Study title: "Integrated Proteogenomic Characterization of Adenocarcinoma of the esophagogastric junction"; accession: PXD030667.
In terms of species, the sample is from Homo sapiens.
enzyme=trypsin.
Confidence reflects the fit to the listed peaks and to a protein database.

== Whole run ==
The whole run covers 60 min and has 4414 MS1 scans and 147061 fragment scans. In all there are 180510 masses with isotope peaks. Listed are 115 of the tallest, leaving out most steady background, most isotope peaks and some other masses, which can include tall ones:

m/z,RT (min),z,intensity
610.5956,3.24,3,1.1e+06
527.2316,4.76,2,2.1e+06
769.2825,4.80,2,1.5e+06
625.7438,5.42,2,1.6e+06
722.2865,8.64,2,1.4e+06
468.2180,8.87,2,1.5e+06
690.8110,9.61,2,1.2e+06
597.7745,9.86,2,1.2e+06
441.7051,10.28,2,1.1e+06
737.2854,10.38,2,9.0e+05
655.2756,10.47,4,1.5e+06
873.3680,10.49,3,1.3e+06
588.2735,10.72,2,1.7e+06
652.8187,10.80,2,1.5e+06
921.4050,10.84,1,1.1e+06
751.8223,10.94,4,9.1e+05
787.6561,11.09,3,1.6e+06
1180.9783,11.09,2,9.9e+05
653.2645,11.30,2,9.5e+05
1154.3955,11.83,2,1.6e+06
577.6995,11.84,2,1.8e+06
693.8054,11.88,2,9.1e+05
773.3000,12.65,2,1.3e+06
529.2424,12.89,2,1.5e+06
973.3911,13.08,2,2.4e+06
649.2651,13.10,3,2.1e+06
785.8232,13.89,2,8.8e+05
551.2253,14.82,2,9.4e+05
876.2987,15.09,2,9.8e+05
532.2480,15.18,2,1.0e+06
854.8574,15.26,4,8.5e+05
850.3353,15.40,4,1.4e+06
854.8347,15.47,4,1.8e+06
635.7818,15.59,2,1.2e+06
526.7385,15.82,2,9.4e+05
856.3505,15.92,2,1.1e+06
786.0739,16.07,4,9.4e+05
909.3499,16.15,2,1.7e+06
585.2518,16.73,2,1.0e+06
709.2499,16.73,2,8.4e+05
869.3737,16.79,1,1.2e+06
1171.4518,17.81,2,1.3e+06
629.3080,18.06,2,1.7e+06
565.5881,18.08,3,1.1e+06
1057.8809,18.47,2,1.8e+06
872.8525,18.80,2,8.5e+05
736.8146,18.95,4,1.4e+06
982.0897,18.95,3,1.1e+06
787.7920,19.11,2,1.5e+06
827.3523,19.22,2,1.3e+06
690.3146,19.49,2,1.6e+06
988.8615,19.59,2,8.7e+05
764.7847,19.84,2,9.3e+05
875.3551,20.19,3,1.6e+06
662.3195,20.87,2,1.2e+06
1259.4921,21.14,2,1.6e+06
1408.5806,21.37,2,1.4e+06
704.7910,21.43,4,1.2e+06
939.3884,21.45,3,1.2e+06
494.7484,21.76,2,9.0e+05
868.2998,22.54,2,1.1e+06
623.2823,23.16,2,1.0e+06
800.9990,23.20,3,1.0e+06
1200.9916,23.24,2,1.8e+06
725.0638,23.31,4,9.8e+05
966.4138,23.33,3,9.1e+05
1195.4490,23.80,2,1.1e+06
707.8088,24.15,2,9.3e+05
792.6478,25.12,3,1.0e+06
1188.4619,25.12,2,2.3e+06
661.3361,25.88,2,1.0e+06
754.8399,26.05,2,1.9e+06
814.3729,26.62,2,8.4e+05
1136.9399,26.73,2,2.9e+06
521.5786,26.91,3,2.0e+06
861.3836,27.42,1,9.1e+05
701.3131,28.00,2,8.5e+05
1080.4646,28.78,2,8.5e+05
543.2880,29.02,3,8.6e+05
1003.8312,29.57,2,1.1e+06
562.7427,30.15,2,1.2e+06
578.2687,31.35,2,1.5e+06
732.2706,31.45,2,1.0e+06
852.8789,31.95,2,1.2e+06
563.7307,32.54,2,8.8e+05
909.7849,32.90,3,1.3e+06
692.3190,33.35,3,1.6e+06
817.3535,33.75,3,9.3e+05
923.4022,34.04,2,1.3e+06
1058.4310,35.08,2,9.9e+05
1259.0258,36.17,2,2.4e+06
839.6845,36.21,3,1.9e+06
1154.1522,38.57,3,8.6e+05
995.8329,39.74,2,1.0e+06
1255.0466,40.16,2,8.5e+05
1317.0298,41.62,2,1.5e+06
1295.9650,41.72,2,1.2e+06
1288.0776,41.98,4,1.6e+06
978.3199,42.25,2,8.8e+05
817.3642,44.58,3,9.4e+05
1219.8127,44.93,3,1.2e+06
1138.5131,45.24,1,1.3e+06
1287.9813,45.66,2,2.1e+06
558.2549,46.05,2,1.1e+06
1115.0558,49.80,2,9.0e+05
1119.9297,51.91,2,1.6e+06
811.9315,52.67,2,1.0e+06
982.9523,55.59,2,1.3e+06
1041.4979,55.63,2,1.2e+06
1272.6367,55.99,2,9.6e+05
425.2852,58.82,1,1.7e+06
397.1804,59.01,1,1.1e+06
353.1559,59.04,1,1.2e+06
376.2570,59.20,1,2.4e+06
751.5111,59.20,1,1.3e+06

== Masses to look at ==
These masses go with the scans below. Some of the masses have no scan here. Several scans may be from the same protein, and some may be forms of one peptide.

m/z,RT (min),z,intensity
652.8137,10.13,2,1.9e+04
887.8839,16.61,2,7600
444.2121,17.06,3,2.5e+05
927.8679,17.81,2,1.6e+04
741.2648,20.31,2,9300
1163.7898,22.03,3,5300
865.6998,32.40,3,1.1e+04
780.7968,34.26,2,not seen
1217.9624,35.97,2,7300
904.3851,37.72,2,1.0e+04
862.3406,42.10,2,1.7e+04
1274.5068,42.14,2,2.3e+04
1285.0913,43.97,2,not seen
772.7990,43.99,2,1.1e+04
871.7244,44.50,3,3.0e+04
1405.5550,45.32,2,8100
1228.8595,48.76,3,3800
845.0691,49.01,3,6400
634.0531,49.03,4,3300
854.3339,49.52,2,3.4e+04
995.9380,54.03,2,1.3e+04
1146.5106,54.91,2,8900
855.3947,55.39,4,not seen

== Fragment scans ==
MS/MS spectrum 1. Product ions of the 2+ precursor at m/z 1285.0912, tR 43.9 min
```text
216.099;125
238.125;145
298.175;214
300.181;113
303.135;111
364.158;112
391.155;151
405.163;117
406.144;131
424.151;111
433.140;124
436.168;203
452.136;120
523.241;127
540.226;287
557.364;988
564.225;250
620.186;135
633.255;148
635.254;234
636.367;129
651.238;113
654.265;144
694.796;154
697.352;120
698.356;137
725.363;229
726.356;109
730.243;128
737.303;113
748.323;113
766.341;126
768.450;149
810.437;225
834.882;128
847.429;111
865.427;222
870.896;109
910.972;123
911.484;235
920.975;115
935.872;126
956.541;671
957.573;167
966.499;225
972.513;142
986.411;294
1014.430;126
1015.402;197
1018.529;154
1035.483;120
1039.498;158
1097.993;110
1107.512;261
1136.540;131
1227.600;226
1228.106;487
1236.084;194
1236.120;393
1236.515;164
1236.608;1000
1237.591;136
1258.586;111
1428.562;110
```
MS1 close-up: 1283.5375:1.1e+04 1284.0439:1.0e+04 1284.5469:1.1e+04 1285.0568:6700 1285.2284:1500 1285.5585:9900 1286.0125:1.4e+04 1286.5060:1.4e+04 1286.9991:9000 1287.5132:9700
Peaks accounted for: 557.36 (y_5), 436.17 (b_5), 748.32 (b_8 +SQP), 1014.43 (b_10 +EH), 768.45 (y_8-H3PO4), 956.54 (y_10-H3PO4), 1136.54 (y_11-NH3), 726.36 (y_14-NH3 2+), 910.97 (y_18-H3PO4 2+), 1018.53 (y_20-H3PO4 2+), 633.26 (b_7-H2O), 986.41 (a_10), 1236.12 (precursor-H3PO4 2+), 298.18 (internal PSL)
ID: SSSSSSQPEHSAMLVSTAAS[Phospho]PSLIK [0.85]
From: Lamina-associated polypeptide 2, isoform alpha (TMPO, P42166)

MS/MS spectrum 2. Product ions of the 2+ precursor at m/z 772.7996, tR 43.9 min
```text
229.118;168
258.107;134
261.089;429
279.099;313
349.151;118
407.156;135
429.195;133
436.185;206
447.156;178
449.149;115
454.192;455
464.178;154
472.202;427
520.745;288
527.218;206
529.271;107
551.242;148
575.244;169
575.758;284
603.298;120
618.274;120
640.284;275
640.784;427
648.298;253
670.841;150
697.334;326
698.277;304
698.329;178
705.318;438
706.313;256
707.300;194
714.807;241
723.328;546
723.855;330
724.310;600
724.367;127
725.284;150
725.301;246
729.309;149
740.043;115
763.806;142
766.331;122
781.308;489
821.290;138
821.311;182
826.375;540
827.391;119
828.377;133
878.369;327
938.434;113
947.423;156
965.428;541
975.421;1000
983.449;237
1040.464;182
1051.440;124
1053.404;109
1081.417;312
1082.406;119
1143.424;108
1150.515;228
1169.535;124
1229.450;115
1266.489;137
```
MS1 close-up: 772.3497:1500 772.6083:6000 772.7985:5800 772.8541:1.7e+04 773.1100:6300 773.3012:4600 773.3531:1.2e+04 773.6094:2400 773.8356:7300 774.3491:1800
Peaks accounted for: 279.10 (y_2 +EM), 407.16 (y_3 +Q), 464.18 (y_4 +G), 781.31 (y_7 +GPY), 878.37 (y_8 +P), 975.42 (y_9 +P), 1229.45 (y_11 +SS[Phospho]), 229.12 (b_2 +DL), 821.31 (b_8), 1081.42 (b_10 +PY), 1266.49 (b_12 +GQ), 261.09 (y_2-H2O), 447.16 (y_4-NH3), 472.20 (b_5-H3PO4), 723.33 (b_8-H3PO4), 983.45 (b_10-H3PO4), 1040.46 (b_11-H3PO4), 349.15 (internal YGQ), 575.24 (internal PYGQE)
ID: DLSSS[Phospho]PPGPYGQEM [0.85]; DLSS[Phospho]SPPGPYGQEM [0.10]
Too few site-determining ions to place the modification firmly.
From: 5'-AMP-activated protein kinase subunit beta-2 (PRKAB2, O43741)

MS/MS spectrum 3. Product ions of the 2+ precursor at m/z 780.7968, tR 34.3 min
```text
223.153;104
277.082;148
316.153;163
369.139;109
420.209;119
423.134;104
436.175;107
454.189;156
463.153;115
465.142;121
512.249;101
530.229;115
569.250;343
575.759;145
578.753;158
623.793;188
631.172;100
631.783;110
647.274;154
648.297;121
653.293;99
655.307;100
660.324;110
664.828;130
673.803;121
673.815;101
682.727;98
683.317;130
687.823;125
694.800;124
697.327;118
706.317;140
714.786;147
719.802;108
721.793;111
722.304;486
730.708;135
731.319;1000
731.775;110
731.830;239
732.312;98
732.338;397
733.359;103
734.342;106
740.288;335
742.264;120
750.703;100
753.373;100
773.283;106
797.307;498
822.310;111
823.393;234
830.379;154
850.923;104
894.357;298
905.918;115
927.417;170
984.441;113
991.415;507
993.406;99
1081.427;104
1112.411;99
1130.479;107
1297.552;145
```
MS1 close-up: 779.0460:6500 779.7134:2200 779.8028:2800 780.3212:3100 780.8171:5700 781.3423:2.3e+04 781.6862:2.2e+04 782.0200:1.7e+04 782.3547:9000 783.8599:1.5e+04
Against scan 2, this peptide measures about 15.99 Da heavier. Shared peaks include that scan's b_10. Moved by the same mass: scan 2's y_7 to 797.31, y_8 to 894.36, y_9 to 991.42.
Peaks accounted for: 740.29 (y_6), 797.31 (y_7 +G), 894.36 (y_8 +P), 991.42 (y_9 +P), 316.15 (b_3 +DLS), 1081.43 (b_10), 277.08 (y_2-H2O), 463.15 (y_4-NH3), 927.42 (y_9-CH4SO), 569.25 (b_6-H3PO4), 1297.55 (b_13-H3PO4), 512.25 (internal PPGPY)
ID: DLSSS[Phospho]PPGPYGQEM[Oxidation] [0.65]; DLSS[Phospho]SPPGPYGQEM[Oxidation] [0.20]; DLS[Phospho]SSPPGPYGQEM[Oxidation] [0.15]
Too few site-determining ions to place the modification firmly.
From: 5'-AMP-activated protein kinase subunit beta-2 (PRKAB2, O43741)

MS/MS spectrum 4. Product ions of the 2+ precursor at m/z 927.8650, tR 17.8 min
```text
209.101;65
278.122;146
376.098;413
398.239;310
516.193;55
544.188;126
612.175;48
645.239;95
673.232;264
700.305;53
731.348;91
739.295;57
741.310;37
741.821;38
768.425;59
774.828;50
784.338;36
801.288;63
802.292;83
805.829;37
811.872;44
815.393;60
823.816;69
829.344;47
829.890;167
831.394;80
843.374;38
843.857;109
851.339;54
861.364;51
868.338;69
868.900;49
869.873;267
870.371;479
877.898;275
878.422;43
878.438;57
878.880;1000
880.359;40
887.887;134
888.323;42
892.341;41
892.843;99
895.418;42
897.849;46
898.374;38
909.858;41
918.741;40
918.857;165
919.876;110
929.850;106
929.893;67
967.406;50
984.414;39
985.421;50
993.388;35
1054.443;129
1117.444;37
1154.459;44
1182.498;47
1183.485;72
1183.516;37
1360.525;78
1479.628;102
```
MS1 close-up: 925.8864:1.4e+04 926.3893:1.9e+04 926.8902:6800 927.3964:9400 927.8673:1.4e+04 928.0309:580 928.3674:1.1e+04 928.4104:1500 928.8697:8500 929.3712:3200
Peaks accounted for: 398.24 (y_4), 739.30 (y_7 +SSS[Phospho]), 868.34 (y_8 +E), 967.41 (y_9 +V), 1054.44 (y_10 +S), 1182.50 (y_12 +GA), 1479.63 (y_15 +PAE), 823.82 (y_16 2+ +S[Phospho]), 892.34 (y_17 2+ +H), 209.10 (b_2 +AH), 376.10 (b_3 +S[Phospho]), 544.19 (b_5 +PA), 673.23 (b_6 +E), 801.29 (b_8 +GA), 888.32 (b_9 +S), 774.83 (y_16-H3PO4 2+), 278.12 (b_3-H3PO4), 805.83 (b_17-H3PO4 2+), 516.19 (a_5), 645.24 (a_6), 878.88 (precursor-H3PO4 2+), 918.86 (precursor-H2O 2+)
ID: AHS[Phospho]PAEGASVESSS[Phospho]PGPK [0.70]; AHS[Phospho]PAEGASVESS[Phospho]SPGPK [0.15]; AHS[Phospho]PAEGASVES[Phospho]SSPGPK [0.10]
Too few site-determining ions to place the modification firmly.
From: Folliculin (FLCN, Q8NFG4)

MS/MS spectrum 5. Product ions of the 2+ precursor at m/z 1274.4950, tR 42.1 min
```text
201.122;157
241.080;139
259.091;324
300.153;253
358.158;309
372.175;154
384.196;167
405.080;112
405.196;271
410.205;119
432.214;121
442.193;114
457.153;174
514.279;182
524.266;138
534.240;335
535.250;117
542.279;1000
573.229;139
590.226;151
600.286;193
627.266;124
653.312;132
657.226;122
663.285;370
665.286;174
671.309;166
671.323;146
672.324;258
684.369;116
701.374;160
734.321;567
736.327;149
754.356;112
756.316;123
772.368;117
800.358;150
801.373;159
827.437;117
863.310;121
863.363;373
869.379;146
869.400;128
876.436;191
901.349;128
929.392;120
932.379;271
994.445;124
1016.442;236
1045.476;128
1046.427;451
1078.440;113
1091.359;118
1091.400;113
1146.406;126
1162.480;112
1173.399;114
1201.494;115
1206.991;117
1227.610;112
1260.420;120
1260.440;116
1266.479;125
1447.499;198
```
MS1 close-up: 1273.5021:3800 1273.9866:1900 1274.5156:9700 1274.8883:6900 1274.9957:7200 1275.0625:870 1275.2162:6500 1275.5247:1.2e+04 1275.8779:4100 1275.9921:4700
Peaks accounted for: 405.20 (y_3 +EEK), 534.24 (y_4 +E), 663.29 (y_5 +E), 734.32 (y_6 +A), 863.36 (y_7 +E), 300.15 (b_3 +LAD), 542.28 (b_5 +LE), 671.32 (b_6 +E), 800.36 (b_7 +E), 1016.44 (b_9 +SE), 932.38 (y_8-H3PO4), 1046.43 (y_9-H3PO4), 524.27 (b_5-H2O), 653.31 (b_6-H2O), 869.38 (b_8-H2O), 772.37 (a_7), 241.08 (internal EE-H2O), 259.09 (internal EE), 358.16 (internal DLE), 372.18 (internal LEE)
ID: LADLEEESESWDNS[Phospho]EAEEEEK [0.98]
From: Folliculin (FLCN, Q8NFG4)

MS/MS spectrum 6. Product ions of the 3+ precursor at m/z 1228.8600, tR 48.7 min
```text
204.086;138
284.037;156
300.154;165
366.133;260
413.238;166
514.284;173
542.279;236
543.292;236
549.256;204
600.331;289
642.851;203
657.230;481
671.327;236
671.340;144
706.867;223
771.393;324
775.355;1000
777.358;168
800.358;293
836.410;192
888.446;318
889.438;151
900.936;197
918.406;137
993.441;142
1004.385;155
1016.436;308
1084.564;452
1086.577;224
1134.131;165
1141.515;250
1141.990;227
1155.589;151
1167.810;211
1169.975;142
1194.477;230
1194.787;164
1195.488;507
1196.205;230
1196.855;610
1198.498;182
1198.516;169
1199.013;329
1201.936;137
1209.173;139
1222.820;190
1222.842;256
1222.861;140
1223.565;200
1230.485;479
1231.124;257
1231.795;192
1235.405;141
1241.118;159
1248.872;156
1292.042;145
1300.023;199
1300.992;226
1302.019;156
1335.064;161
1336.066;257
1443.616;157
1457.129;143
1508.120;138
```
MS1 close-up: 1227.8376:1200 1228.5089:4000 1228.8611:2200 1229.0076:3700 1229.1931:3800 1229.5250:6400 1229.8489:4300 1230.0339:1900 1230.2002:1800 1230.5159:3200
Relative to scan 5, this peptide measures about 1136.58 Da heavier. The peaks in common include scan 5's b_3, b_5, b_6, b_7 and b_9.
Peaks accounted for: 549.26 (y_5), 775.36 (y_7 +PE), 888.45 (y_8 +L), 1084.56 (y_10 +PV), 1155.59 (y_11 +A), 706.87 (y_13 2+ +EK), 771.39 (y_14 2+ +E), 1198.52 (y_21 2+), 1335.06 (y_23 2+ +SW), 300.15 (b_3 +LAD), 413.24 (b_4 +L), 542.28 (b_5 +E), 671.33 (b_6 +E), 800.36 (b_7 +E), 1016.44 (b_9 +SE), 1300.99 (b_22 2+), 514.28 (a_5), 1196.21 (precursor-H3PO4 3+), 1222.86 (precursor-H2O 3+), 1199.01 (y_21 2+ M+1)
ID: LADLEEESESWDNS[Phospho]EAEEEEKAPVLPESTEGR [0.70]; LADLEEESES[Phospho]WDNSEAEEEEKAPVLPESTEGR [0.15]
Too few site-determining ions to place the modification firmly.
From: Folliculin (FLCN, Q8NFG4)

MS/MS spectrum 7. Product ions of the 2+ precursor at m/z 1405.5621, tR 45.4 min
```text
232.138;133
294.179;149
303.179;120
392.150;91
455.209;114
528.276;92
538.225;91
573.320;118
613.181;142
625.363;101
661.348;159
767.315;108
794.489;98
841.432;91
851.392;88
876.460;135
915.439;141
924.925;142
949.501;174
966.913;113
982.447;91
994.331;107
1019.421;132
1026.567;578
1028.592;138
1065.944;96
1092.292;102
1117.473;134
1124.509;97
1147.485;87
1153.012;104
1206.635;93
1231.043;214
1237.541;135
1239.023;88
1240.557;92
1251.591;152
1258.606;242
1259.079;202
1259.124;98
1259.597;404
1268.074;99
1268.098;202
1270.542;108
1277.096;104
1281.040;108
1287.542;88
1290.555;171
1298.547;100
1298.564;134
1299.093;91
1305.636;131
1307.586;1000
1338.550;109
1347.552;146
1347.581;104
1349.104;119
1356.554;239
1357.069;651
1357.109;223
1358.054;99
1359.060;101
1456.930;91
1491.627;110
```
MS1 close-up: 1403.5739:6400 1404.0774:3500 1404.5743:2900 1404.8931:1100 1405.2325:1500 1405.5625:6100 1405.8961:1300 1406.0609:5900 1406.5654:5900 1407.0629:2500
Peaks accounted for: 232.14 (y_2 +GR), 303.18 (y_3 +A), 573.32 (y_7), 1026.57 (y_12), 1092.29 (b_9), 851.39 (y_17-NH3 2+), 915.44 (y_18-H2O 2+), 994.33 (b_9-H3PO4), 1356.55 (precursor-H3PO4 2+)
ID: GPPDFS[Phospho]S[Phospho]DEEREPT[Phospho]PVLGSGAAAAGR [0.40]
From: Lamina-associated polypeptide 2, isoform alpha (TMPO, P42166), if the peptide is right

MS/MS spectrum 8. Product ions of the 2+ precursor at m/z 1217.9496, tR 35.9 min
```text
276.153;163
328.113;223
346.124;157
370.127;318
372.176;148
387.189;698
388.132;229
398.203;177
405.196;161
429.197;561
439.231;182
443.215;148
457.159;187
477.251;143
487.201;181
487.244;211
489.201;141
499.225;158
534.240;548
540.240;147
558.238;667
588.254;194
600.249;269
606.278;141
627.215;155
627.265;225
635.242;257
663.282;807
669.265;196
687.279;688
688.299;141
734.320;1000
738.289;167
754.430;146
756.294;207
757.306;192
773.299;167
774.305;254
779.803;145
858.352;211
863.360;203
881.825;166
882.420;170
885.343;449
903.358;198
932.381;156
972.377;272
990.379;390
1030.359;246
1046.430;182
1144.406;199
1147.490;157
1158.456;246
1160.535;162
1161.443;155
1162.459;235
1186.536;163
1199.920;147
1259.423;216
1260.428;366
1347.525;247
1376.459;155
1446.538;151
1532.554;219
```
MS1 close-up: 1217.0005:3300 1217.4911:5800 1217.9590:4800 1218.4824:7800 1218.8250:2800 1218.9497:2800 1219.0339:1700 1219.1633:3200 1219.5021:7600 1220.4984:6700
Relative to scan 5, this peptide measures about 113.09 Da lighter. The peaks in common include that scan's y_3, y_4, y_5, y_6 and y_7. Moved by the same mass: scan 5's b_5 to 429.20 (b_4 here), b_6 to 558.24 (b_5 here), b_7 to 687.28 (b_6 here), b_9 to 903.36 (b_8 here).
Peaks accounted for: 276.15 (y_2 +EK), 405.20 (y_3 +E), 534.24 (y_4 +E), 663.28 (y_5 +E), 734.32 (y_6 +A), 863.36 (y_7 +E), 1030.36 (y_8 +S[Phospho]), 1144.41 (y_9 +N), 1259.42 (y_10 +D), 1532.55 (y_12 +SW), 429.20 (b_4), 558.24 (b_5 +E), 687.28 (b_6 +E), 774.31 (b_7 +S), 903.36 (b_8 +E), 990.38 (b_9 +S), 387.19 (y_3-H2O), 932.38 (y_8-H3PO4), 1046.43 (y_9-H3PO4), 1161.44 (y_10-H3PO4), 1347.53 (y_11-H3PO4), 669.27 (b_6-H2O), 756.29 (b_7-H2O), 885.34 (b_8-H2O), 972.38 (b_9-H2O), 1158.46 (b_10-H2O), 328.11 (internal EES-H2O), 346.12 (internal EES), 372.18 (internal LEE), 388.13 (internal EEE), 487.20 (internal DLEE)
ID: ADLEEESESWDNS[Phospho]EAEEEEK [0.99]
From: Folliculin (FLCN, Q8NFG4)

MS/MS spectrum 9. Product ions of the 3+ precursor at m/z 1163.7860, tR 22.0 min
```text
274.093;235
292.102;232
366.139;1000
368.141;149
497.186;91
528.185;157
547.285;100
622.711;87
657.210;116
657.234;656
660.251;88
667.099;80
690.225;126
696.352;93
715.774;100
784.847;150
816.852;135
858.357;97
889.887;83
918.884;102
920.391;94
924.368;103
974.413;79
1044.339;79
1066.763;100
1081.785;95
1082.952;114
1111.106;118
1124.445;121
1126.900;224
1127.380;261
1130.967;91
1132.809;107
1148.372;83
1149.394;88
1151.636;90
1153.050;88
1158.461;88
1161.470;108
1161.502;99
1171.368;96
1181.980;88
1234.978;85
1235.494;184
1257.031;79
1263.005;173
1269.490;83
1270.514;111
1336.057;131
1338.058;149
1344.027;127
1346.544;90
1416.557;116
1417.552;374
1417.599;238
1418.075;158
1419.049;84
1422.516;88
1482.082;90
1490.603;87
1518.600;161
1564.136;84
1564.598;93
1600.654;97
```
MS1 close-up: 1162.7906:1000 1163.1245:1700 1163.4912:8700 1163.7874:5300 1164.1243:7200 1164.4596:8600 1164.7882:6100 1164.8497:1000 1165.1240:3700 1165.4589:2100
Peaks accounted for: none
ID: unassigned

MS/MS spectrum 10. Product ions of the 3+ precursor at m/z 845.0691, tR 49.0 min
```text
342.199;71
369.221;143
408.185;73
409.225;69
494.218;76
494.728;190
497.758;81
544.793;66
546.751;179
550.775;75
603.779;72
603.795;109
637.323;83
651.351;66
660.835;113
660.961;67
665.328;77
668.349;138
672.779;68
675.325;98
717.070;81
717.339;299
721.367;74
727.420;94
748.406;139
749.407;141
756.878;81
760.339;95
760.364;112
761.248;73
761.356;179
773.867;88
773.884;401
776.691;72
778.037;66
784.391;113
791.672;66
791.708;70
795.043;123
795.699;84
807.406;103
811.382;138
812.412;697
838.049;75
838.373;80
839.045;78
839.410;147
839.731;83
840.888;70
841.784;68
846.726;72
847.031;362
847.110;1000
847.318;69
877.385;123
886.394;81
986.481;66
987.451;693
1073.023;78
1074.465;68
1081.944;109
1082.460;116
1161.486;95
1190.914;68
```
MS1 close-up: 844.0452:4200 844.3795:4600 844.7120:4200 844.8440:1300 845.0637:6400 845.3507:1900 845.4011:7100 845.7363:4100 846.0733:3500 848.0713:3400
Peaks accounted for: 761.36 (y_6), 987.45 (y_8 +PE), 550.78 (y_9 2+ +L), 721.37 (y_12 2+ +ILD), 756.88 (y_13 2+ +A), 546.75 (b_9 2+), 717.34 (b_12 2+ +ILD), 773.88 (b_13 2+ +L), 1074.47 (b_9-H2O), 497.76 (b_9-H3PO4 2+), 668.35 (b_12-H3PO4 2+), 812.41 (precursor-H3PO4 3+), 839.41 (precursor-NH3 3+), 342.20 (internal ILD)
ID: IKS[Phospho]HNDFVAILDLPEGEHQYK [0.75]
From: 5'-AMP-activated protein kinase subunit beta-2 (PRKAB2, O43741), if the peptide is right

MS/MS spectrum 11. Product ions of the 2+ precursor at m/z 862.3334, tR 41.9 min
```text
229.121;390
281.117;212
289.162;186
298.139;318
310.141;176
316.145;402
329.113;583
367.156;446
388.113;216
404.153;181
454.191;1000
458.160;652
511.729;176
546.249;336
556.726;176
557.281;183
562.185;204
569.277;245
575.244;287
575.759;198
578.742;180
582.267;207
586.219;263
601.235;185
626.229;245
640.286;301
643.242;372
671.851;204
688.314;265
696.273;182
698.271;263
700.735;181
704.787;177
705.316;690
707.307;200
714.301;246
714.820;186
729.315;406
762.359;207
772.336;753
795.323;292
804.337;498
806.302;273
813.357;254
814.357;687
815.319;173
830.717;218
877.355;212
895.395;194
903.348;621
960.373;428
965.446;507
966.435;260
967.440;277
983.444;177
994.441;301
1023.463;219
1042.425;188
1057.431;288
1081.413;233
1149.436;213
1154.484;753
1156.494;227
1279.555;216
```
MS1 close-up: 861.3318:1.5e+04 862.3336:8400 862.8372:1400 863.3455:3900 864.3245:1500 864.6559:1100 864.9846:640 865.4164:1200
Compared with scan 2, the neutral mass is about 179.07 Da heavier. Recurring here: that scan's b_2 and b_10. Moved by the same mass: scan 2's y_2 to 458.16 (y_3 here), y_3 to 586.22 (y_4 here), y_4 to 643.24 (y_5 here), y_7 to 960.37 (y_8 here), y_8 to 1057.43 (y_9 here).
Peaks accounted for: 329.11 (y_2 +M[Oxidation]Y), 458.16 (y_3 +E), 586.22 (y_4 +Q), 643.24 (y_5 +G), 806.30 (y_6 +Y), 903.35 (y_7 +P), 960.37 (y_8 +G), 1057.43 (y_9 +P), 1154.48 (y_10 +P), 229.12 (b_2 +DL), 316.15 (b_3 +S), 1081.41 (b_10), 298.14 (b_3-H2O), 983.44 (b_10-H3PO4), 813.36 (precursor-H3PO4 2+), 575.24 (internal PYGQE)
ID: DLSSS[Phospho]PPGPYGQEM[Oxidation]Y [0.80]; DLS[Phospho]SSPPGPYGQEM[Oxidation]Y [0.10]; DLSS[Phospho]SPPGPYGQEM[Oxidation]Y [0.05]
Too few site-determining ions to place the modification firmly.
From: 5'-AMP-activated protein kinase subunit beta-2 (PRKAB2, O43741)

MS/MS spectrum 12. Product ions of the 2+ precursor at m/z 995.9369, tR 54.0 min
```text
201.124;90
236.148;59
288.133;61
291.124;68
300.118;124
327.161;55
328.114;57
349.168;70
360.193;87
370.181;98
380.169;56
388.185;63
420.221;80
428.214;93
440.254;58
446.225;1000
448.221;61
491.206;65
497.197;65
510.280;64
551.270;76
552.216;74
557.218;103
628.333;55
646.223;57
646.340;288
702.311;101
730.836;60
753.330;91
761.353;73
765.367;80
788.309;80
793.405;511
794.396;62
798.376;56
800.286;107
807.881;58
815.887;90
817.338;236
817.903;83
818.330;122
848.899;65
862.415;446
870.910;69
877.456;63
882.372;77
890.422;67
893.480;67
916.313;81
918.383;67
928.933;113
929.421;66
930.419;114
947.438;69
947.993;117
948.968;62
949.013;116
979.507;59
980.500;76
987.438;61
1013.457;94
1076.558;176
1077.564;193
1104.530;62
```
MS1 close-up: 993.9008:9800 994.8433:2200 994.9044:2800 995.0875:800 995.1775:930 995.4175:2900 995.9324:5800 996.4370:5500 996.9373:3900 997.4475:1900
Peaks accounted for: 349.17 (y_3 +DSK), 446.23 (y_4 +P), 646.34 (y_6 +SL), 793.41 (y_7 +F), 979.51 (y_9 +SV), 1076.56 (y_10 +P), 360.19 (b_3 +IM[Oxidation]V), 800.29 (b_7), 428.21 (y_4-H2O), 628.33 (y_6-H2O), 702.31 (b_7-H3PO4), 817.34 (b_8-H3PO4), 201.12 (internal SL), 300.12 (internal DPS), 328.11 (internal DDP), 1077.56 (y_10 M+1)
ID: IM[Oxidation]VGS[Phospho]TDDPSVFSLPDSK [0.50]; IM[Oxidation]VGST[Phospho]DDPSVFSLPDSK [0.50]
Too few site-determining ions to place the modification firmly.
From: 5'-AMP-activated protein kinase subunit beta-2 (PRKAB2, O43741)

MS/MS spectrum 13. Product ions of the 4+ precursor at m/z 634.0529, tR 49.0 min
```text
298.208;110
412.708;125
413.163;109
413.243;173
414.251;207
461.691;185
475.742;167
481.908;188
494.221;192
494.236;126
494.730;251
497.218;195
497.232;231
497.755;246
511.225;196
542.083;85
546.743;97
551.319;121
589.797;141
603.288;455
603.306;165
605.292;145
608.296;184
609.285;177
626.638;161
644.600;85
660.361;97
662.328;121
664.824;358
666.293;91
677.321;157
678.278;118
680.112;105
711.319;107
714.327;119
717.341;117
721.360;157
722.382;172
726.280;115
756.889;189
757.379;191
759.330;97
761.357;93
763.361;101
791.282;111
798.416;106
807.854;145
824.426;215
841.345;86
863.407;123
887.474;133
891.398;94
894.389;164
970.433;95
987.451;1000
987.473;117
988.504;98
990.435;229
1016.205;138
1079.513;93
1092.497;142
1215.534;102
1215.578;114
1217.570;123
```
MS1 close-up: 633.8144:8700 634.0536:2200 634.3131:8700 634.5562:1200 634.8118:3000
Peaks accounted for: 761.36 (y_6), 987.45 (y_8 +PE), 494.24 (y_8 2+), 1215.58 (y_10 +DL), 608.30 (y_10 2+), 664.82 (y_11 2+ +L), 721.36 (y_12 2+ +I), 756.89 (y_13 2+ +A), 461.69 (b_7 2+), 511.23 (b_8 2+ +V), 1092.50 (b_9 +A), 546.74 (b_9 2+), 603.29 (b_10 2+ +I), 717.34 (b_12 2+ +LD), 970.43 (y_8-NH3), 412.71 (b_7-H3PO4 2+), 497.76 (b_9-H3PO4 2+), 413.16 (internal PEGE), 678.28 (internal PEGEHQ)
ID: IKS[Phospho]HNDFVAILDLPEGEHQYK [0.90]
From: 5'-AMP-activated protein kinase subunit beta-2 (PRKAB2, O43741)

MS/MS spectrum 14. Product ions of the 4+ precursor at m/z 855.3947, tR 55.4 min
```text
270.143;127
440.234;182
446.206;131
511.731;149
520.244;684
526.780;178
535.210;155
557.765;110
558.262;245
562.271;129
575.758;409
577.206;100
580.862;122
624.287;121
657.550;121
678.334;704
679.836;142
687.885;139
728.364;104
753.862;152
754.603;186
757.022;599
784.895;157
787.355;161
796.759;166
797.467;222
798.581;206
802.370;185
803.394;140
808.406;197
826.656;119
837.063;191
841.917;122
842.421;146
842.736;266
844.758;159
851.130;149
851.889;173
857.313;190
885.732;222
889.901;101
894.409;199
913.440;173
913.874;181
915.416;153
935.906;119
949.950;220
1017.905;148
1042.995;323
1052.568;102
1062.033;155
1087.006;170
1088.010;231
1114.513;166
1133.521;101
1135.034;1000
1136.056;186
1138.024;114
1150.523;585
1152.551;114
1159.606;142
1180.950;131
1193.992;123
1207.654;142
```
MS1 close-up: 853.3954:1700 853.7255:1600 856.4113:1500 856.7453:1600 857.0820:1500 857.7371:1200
Peaks accounted for: 841.92 (y_16 2+), 949.95 (y_18 2+ +TD), 1043.00 (y_19 2+ +W), 1135.03 (y_21 2+ +PS), 757.02 (y_21 3+), 678.33 (b_5), 894.41 (b_7 +SE), 511.73 (b_8 2+ +Q), 1150.52 (b_9 +Q), 575.76 (b_9 2+), 624.29 (b_10 2+ +P), 1088.01 (b_18 2+), 526.78 (b_9-H3PO4 2+), 802.37 (b_13-H2O 2+), 851.13 (precursor-NH3 4+), 842.42 (y_16 2+ M+1)
ID: RS[Phospho]LLQSEQQPSWTDDLPLC[Carbamidomethyl]HLSGVGSASNR [0.85]; RSLLQS[Phospho]EQQPSWTDDLPLC[Carbamidomethyl]HLSGVGSASNR [0.05]
Too few site-determining ions to place the modification firmly.
From: TGF-beta-activated kinase 1 and MAP3K7-binding protein 1 (TAB1, Q15750)

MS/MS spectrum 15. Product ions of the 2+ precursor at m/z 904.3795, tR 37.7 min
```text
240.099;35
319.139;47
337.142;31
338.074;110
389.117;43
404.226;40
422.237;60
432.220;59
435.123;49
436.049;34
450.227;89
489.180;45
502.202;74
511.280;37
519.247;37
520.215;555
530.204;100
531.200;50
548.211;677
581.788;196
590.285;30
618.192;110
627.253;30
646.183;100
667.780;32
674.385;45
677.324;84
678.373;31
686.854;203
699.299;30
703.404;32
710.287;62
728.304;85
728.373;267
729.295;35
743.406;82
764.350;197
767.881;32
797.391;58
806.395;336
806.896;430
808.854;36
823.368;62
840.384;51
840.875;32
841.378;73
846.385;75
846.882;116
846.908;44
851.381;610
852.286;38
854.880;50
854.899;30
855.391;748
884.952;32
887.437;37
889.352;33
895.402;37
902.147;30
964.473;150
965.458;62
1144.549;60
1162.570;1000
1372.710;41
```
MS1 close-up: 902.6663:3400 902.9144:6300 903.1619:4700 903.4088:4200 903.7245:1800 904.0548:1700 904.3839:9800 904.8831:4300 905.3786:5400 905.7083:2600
Peaks accounted for: 519.25 (y_4), 590.29 (y_5 +A), 677.32 (y_6 +S), 764.35 (y_7 +S), 851.38 (y_8 +S), 964.47 (y_9 +I), 1162.57 (y_11 +PT), 581.79 (y_11 2+), 1372.71 (y_13 +PL), 686.85 (y_13 2+), 436.05 (b_3 +S[Phospho]ST[Phospho]), 646.18 (b_5 +PL), 1144.55 (y_11-H2O), 728.37 (y_14-H3PO4 2+), 338.07 (b_3-H3PO4), 435.12 (b_4-H3PO4), 548.21 (b_5-H3PO4), 618.19 (a_5), 855.39 (precursor-H3PO4 2+)
ID: S[Phospho]ST[Phospho]PLPTISSSAENTR [0.70]; SS[Phospho]T[Phospho]PLPTISSSAENTR [0.25]
Too few site-determining ions to place the modification firmly.
From: Lamina-associated polypeptide 2, isoform alpha (TMPO, P42166)

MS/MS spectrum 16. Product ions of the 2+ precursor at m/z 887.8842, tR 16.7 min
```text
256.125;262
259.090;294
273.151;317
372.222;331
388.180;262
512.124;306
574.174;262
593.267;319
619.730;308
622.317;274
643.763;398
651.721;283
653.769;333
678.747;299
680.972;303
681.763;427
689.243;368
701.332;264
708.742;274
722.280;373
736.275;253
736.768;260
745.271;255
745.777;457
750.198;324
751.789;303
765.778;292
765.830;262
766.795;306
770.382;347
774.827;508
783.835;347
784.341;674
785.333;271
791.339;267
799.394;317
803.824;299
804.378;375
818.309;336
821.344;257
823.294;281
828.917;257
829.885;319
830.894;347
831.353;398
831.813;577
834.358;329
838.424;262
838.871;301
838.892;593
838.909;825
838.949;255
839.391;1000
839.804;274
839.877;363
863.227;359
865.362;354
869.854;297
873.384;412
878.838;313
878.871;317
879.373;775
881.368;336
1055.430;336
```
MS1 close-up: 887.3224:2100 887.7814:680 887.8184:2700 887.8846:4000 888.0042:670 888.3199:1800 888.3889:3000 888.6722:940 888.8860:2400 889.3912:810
Peaks accounted for: 783.84 (y_16 2+), 593.27 (b_6), 770.38 (y_8-H2O), 774.83 (y_16-H2O 2+), 765.83 (b_17-H3PO4 2+), 838.89 (precursor-H3PO4 2+), 878.87 (precursor-H2O 2+), 879.37 (precursor-NH3 2+), 839.39 (precursor-H3PO4 2+ M+1)
ID: AHSPAEGAS[Phospho]VESSSPGPK [0.25]; AHSPAEGASVESS[Phospho]SPGPK [0.10]; AHSPAEGASVESSS[Phospho]PGPK [0.10]; AHSPAEGASVES[Phospho]SSPGPK [0.05]
Too few site-determining ions to place the modification firmly.
From: Folliculin (FLCN, Q8NFG4), if the peptide is right

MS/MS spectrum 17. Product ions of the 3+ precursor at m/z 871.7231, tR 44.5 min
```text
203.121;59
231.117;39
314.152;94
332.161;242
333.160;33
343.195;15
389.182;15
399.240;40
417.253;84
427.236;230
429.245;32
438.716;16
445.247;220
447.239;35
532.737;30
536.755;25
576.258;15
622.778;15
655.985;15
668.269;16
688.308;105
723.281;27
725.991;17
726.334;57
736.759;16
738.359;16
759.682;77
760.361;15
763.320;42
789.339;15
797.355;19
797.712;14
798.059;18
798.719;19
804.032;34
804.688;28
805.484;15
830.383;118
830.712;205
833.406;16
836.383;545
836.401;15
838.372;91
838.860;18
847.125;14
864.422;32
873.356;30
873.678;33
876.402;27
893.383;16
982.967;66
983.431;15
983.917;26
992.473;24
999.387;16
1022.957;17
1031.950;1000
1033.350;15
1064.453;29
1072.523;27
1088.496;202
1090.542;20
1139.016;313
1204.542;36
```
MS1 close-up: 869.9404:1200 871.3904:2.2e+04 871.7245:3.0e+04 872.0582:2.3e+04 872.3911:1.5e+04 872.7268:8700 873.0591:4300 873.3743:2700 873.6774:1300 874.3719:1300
Peaks accounted for: none
ID: no confident match

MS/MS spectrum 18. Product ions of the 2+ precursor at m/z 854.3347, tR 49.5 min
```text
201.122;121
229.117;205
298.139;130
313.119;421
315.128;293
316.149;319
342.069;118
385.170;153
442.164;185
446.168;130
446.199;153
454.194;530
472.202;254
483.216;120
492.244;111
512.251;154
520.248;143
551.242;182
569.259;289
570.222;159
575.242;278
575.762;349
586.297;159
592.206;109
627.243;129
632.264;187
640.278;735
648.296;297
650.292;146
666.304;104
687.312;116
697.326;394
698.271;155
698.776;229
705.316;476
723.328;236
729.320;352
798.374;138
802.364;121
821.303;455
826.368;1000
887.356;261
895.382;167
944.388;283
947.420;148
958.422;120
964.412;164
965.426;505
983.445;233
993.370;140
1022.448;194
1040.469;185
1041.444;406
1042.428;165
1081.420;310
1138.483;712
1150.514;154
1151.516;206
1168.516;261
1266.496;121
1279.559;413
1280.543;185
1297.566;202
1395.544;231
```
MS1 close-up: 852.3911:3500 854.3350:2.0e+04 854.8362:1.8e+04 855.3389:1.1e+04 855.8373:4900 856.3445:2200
Relative to scan 2, the neutral mass is about 163.07 Da heavier. Shared peaks include scan 2's b_2, b_8, b_10 and b_12. Moved by the same mass: scan 2's y_2 to 442.16 (y_3 here), y_3 to 570.22 (y_4 here), y_4 to 627.24 (y_5 here), y_7 to 944.39 (y_8 here), y_8 to 1041.44 (y_9 here).
Peaks accounted for: 313.12 (y_2 +MY), 442.16 (y_3 +E), 570.22 (y_4 +Q), 627.24 (y_5 +G), 887.36 (y_7 +PY), 944.39 (y_8 +G), 1041.44 (y_9 +P), 1138.48 (y_10 +P), 229.12 (b_2 +DL), 316.15 (b_3 +S), 821.30 (b_8), 1081.42 (b_10 +PY), 1266.50 (b_12 +GQ), 1395.54 (b_13 +E), 298.14 (b_3-H2O), 385.17 (b_4-H2O), 472.20 (b_5-H3PO4), 569.26 (b_6-H3PO4), 666.30 (b_7-H3PO4), 723.33 (b_8-H3PO4), 983.45 (b_10-H3PO4), 1040.47 (b_11-H3PO4), 1168.52 (b_12-H3PO4), 1297.57 (b_13-H3PO4), 201.12 (a_2), 315.13 (internal GQE), 342.07 (internal SSS[Phospho]), 446.17 (internal GQEM), 446.20 (internal PYGQ), 512.25 (internal PPGPY), 575.24 (internal PYGQE)
ID: DLSSS[Phospho]PPGPYGQEMY [0.65]; DLSS[Phospho]SPPGPYGQEMY [0.25]; DLS[Phospho]SSPPGPYGQEMY [0.10]
Too few site-determining ions to place the modification firmly.
From: 5'-AMP-activated protein kinase subunit beta-2 (PRKAB2, O43741)

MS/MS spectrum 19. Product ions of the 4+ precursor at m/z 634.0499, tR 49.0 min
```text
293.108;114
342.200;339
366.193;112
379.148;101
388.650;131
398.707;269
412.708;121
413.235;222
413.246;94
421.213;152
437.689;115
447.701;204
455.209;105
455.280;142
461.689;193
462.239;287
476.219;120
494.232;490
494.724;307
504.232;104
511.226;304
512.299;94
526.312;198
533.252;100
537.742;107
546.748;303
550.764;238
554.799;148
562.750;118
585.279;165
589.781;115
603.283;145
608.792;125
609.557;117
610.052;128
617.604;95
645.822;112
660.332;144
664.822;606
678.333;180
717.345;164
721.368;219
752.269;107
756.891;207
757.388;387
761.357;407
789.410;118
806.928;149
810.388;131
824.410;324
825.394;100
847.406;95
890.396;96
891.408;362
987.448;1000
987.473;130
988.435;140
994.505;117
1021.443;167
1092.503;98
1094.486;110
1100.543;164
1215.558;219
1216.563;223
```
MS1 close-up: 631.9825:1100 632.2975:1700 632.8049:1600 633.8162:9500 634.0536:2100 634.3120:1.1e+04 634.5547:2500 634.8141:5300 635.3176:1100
The same precursor as scan 13 and at about the same time. The peaks in common include scan 13's b_12 2+, y_6, y_8, y_8 2+, y_10, y_11 2+, y_12 2+ and y_13 2+.
Peaks accounted for: 761.36 (y_6), 890.40 (y_7 +E), 987.45 (y_8 +P), 494.23 (y_8 2+), 1100.54 (y_9 +L), 550.76 (y_9 2+), 1215.56 (y_10 +D), 664.82 (y_11 2+ +L), 721.37 (y_12 2+ +I), 756.89 (y_13 2+ +A), 994.51 (y_17 2+), 461.69 (b_7 2+), 1021.44 (b_8 +V), 511.23 (b_8 2+), 1092.50 (b_9 +A), 546.75 (b_9 2+), 603.28 (b_10 2+ +I), 717.35 (b_12 2+ +LD), 421.21 (y_3-NH3), 379.15 (b_6-H2O 2+), 824.41 (b_7-H3PO4), 412.71 (b_7-H3PO4 2+), 462.24 (b_8-H3PO4 2+), 537.74 (b_9-H2O 2+), 609.56 (precursor-H3PO4 4+), 342.20 (internal ILD), 413.24 (internal AILD), 455.21 (internal DLPE), 1216.56 (y_10 M+1)
ID: IKS[Phospho]HNDFVAILDLPEGEHQYK [0.99]
From: 5'-AMP-activated protein kinase subunit beta-2 (PRKAB2, O43741)

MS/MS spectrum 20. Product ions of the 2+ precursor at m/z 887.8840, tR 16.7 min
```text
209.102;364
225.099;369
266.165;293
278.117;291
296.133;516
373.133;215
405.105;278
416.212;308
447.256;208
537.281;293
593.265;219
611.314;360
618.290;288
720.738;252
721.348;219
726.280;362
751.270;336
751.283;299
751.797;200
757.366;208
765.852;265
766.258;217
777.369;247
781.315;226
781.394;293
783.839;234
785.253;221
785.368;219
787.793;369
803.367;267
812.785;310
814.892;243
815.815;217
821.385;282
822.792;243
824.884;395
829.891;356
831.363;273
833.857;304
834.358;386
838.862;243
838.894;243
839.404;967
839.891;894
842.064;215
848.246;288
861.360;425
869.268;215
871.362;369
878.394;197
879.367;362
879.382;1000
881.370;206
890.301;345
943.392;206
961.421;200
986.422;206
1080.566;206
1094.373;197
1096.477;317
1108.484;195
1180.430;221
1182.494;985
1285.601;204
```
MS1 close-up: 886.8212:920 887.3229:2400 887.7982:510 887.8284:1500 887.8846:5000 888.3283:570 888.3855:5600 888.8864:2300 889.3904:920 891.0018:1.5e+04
Peaks accounted for: 1182.49 (y_12), 783.84 (y_16 2+), 209.10 (b_2 +AH), 296.13 (b_3 +S), 593.27 (b_6 +PAE), 803.37 (y_17-H3PO4 2+), 838.89 (precursor-H3PO4 2+), 879.37 (precursor-NH3 2+)
ID: AHSPAEGASVESSS[Phospho]PGPK [0.25]; AHSPAEGASVES[Phospho]SSPGPK [0.20]; AHSPAEGASVESS[Phospho]SPGPK [0.20]; AHSPAEGAS[Phospho]VESSSPGPK [0.20]
Too few site-determining ions to place the modification firmly.
From: Folliculin (FLCN, Q8NFG4)

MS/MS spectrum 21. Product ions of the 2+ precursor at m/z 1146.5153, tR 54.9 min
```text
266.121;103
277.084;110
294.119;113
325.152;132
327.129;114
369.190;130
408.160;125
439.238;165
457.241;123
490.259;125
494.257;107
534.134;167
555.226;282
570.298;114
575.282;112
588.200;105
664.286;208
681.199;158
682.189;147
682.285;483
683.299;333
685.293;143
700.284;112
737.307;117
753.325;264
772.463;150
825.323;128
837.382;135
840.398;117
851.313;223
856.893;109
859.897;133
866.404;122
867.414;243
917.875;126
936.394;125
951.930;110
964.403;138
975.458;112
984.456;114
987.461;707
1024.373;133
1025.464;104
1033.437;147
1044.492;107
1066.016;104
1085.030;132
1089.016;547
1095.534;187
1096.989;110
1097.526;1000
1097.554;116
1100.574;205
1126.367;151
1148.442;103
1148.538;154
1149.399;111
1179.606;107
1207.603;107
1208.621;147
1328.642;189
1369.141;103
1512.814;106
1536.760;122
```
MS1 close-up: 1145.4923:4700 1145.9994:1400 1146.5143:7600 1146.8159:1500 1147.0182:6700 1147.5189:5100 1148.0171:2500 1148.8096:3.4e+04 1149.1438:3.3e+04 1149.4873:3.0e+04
Peaks accounted for: 987.46 (y_8), 1328.64 (y_11 +LDL), 534.13 (b_4), 681.20 (b_5 +F), 851.31 (b_7 +VA), 964.40 (b_8 +I), 682.29 (b_6-H3PO4), 753.33 (b_7-H3PO4), 866.40 (b_8-H3PO4), 490.26 (b_9-H3PO4 2+), 1207.60 (b_11-H3PO4), 936.39 (a_8), 1097.53 (precursor-H3PO4 2+)
ID: S[Phospho]HNDFVAILDLPEGEHQYK [0.90]
From: 5'-AMP-activated protein kinase subunit beta-2 (PRKAB2, O43741)

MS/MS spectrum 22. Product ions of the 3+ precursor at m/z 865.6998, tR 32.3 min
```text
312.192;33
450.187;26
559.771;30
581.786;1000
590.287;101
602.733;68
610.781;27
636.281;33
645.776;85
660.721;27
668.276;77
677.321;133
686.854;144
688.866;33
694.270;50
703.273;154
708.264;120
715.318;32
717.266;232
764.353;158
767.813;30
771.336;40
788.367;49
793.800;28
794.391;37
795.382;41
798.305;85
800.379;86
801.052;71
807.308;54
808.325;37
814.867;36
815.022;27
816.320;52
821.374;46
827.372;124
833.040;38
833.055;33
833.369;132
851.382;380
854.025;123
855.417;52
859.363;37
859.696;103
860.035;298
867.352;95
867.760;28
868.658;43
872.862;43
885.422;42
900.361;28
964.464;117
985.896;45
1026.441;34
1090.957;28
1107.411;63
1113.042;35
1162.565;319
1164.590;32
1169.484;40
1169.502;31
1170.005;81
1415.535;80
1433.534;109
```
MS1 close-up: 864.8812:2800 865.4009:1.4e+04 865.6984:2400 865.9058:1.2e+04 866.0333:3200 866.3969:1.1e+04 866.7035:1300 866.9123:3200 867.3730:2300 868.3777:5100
Peaks accounted for: 590.29 (y_5), 677.32 (y_6 +S), 764.35 (y_7 +S), 851.38 (y_8 +S), 964.46 (y_9 +I), 1162.57 (y_11 +PT), 581.79 (y_11 2+), 686.85 (y_13 2+ +PL), 1169.50 (y_21 2+), 660.72 (b_11 2+), 1433.53 (b_12 +L), 717.27 (b_12 2+), 816.32 (b_14 2+ +PT), 872.86 (b_15 2+ +I), 833.37 (y_8-H2O), 1415.54 (b_12-H2O), 668.28 (b_12-H3PO4 2+), 708.26 (b_12-H2O 2+), 807.31 (b_14-H2O 2+), 833.04 (precursor-H3PO4 3+), 859.70 (precursor-H2O 3+), 860.04 (precursor-NH3 3+), 312.19 (internal LPT), 1170.01 (y_21 2+ M+1)
ID: EQGT[Phospho]ESRSST[Phospho]PLPTISSSAENTR [0.15]; EQGTES[Phospho]RSST[Phospho]PLPTISSSAENTR [0.15]; EQGTESRS[Phospho]ST[Phospho]PLPTISSSAENTR [0.10]; EQGTESRSS[Phospho]T[Phospho]PLPTISSSAENTR [0.10]
Too few site-determining ions to place the modification firmly.
From: Lamina-associated polypeptide 2, isoform alpha (TMPO, P42166), if the peptide is right

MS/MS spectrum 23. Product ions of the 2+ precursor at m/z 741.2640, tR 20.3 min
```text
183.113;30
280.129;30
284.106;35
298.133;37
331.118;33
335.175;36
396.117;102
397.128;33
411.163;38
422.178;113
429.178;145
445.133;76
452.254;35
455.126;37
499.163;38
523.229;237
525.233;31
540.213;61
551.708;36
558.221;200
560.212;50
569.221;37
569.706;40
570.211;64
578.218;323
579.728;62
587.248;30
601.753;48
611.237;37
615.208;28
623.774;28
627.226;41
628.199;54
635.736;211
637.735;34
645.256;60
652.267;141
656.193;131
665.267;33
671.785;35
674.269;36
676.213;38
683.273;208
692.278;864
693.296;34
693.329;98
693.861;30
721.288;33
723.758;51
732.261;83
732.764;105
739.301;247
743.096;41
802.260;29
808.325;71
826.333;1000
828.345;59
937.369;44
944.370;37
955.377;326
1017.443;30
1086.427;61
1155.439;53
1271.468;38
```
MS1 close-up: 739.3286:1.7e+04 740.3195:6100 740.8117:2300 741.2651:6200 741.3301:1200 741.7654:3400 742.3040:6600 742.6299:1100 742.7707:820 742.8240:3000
Peaks accounted for: 422.18 (y_3 +SC[Carbamidomethyl]R), 523.23 (y_4 +T), 652.27 (y_5 +E), 739.30 (y_6 +S), 826.33 (y_7 +S), 955.38 (y_8 +E), 1086.43 (y_9 +M), 396.12 (b_3 +LDS[Phospho]), 656.19 (b_5 +ME), 721.29 (y_6-H2O), 808.33 (y_7-H2O), 937.37 (y_8-H2O), 1155.44 (y_10-H3PO4), 578.22 (y_10-H3PO4 2+), 635.74 (y_11-H3PO4 2+), 676.21 (y_11-NH3 2+), 429.18 (b_4-H3PO4), 558.22 (b_5-H3PO4), 645.26 (b_6-H3PO4), 628.20 (a_5), 692.28 (precursor-H3PO4 2+), 732.26 (precursor-H2O 2+), 732.76 (precursor-NH3 2+)
ID: LDS[Phospho]MESSETSC[Carbamidomethyl]R [0.99]
From: 5'-AMP-activated protein kinase subunit beta-2 (PRKAB2, O43741)

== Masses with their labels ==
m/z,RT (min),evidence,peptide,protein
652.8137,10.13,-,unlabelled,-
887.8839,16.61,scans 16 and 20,AHSPAEGAS[Phospho]VESSSPGPK (only a guess),"FLCN, if the peptide is right"
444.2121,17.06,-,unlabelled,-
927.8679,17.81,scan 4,AHS[Phospho]PAEGASVESSS[Phospho]PGPK (site uncertain),FLCN
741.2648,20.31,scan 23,LDS[Phospho]MESSETSC[Carbamidomethyl]R,PRKAB2
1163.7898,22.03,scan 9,unlabelled,-
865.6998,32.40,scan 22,EQGT[Phospho]ESRSST[Phospho]PLPTISSSAENTR (only a guess),"TMPO, if the peptide is right"
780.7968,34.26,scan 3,DLSSS[Phospho]PPGPYGQEM[Oxidation] (site uncertain),PRKAB2
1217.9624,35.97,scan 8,ADLEEESESWDNS[Phospho]EAEEEEK,FLCN
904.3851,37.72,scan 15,S[Phospho]ST[Phospho]PLPTISSSAENTR (site uncertain),TMPO
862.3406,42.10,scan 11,DLSSS[Phospho]PPGPYGQEM[Oxidation]Y (site uncertain),PRKAB2
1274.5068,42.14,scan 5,LADLEEESESWDNS[Phospho]EAEEEEK,FLCN
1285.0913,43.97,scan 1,SSSSSSQPEHSAMLVSTAAS[Phospho]PSLIK,TMPO
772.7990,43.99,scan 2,DLSSS[Phospho]PPGPYGQEM (site uncertain),PRKAB2
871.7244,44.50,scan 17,unlabelled,-
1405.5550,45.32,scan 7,GPPDFS[Phospho]S[Phospho]DEEREPT[Phospho]PVLGSGAAAAGR (only a guess),"TMPO, if the peptide is right"
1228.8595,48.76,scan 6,LADLEEESESWDNS[Phospho]EAEEEEKAPVLPESTEGR (site uncertain),FLCN
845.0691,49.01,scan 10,IKS[Phospho]HNDFVAILDLPEGEHQYK (uncertain),"PRKAB2, if the peptide is right"
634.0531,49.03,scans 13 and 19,IKS[Phospho]HNDFVAILDLPEGEHQYK,PRKAB2
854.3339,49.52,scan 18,DLSSS[Phospho]PPGPYGQEMY (site uncertain),PRKAB2
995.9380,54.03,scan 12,IM[Oxidation]VGS[Phospho]TDDPSVFSLPDSK (site uncertain),PRKAB2
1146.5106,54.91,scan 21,S[Phospho]HNDFVAILDLPEGEHQYK,PRKAB2
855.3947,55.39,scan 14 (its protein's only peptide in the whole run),RS[Phospho]LLQSEQQPSWTDDLPLC[Carbamidomethyl]HLSGVGSASNR (site uncertain),TAB1 (rests on one peptide)

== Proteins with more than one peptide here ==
- Scans 1 and 15: 2 peptides of Lamina-associated polypeptide 2, isoform alpha (TMPO, P42166). These scans cover residues 158-173 and 291-315 of its 694 residues. Scans 7 and 22 may belong here too.
- Scans 2, 3, 11, 12, 13, 18, 19, 21 and 23: 6 peptides of 5'-AMP-activated protein kinase subunit beta-2 (PRKAB2, O43741). These scans cover residues 35-52, 106-126 and 168-194 of its 272 residues. Scan 10 may belong here too.
- Scans 4, 5, 6, 8 and 20: 4 peptides of Folliculin (FLCN, Q8NFG4). These scans cover residues 60-77 and 289-320 of its 579 residues. Scan 16 may belong here too.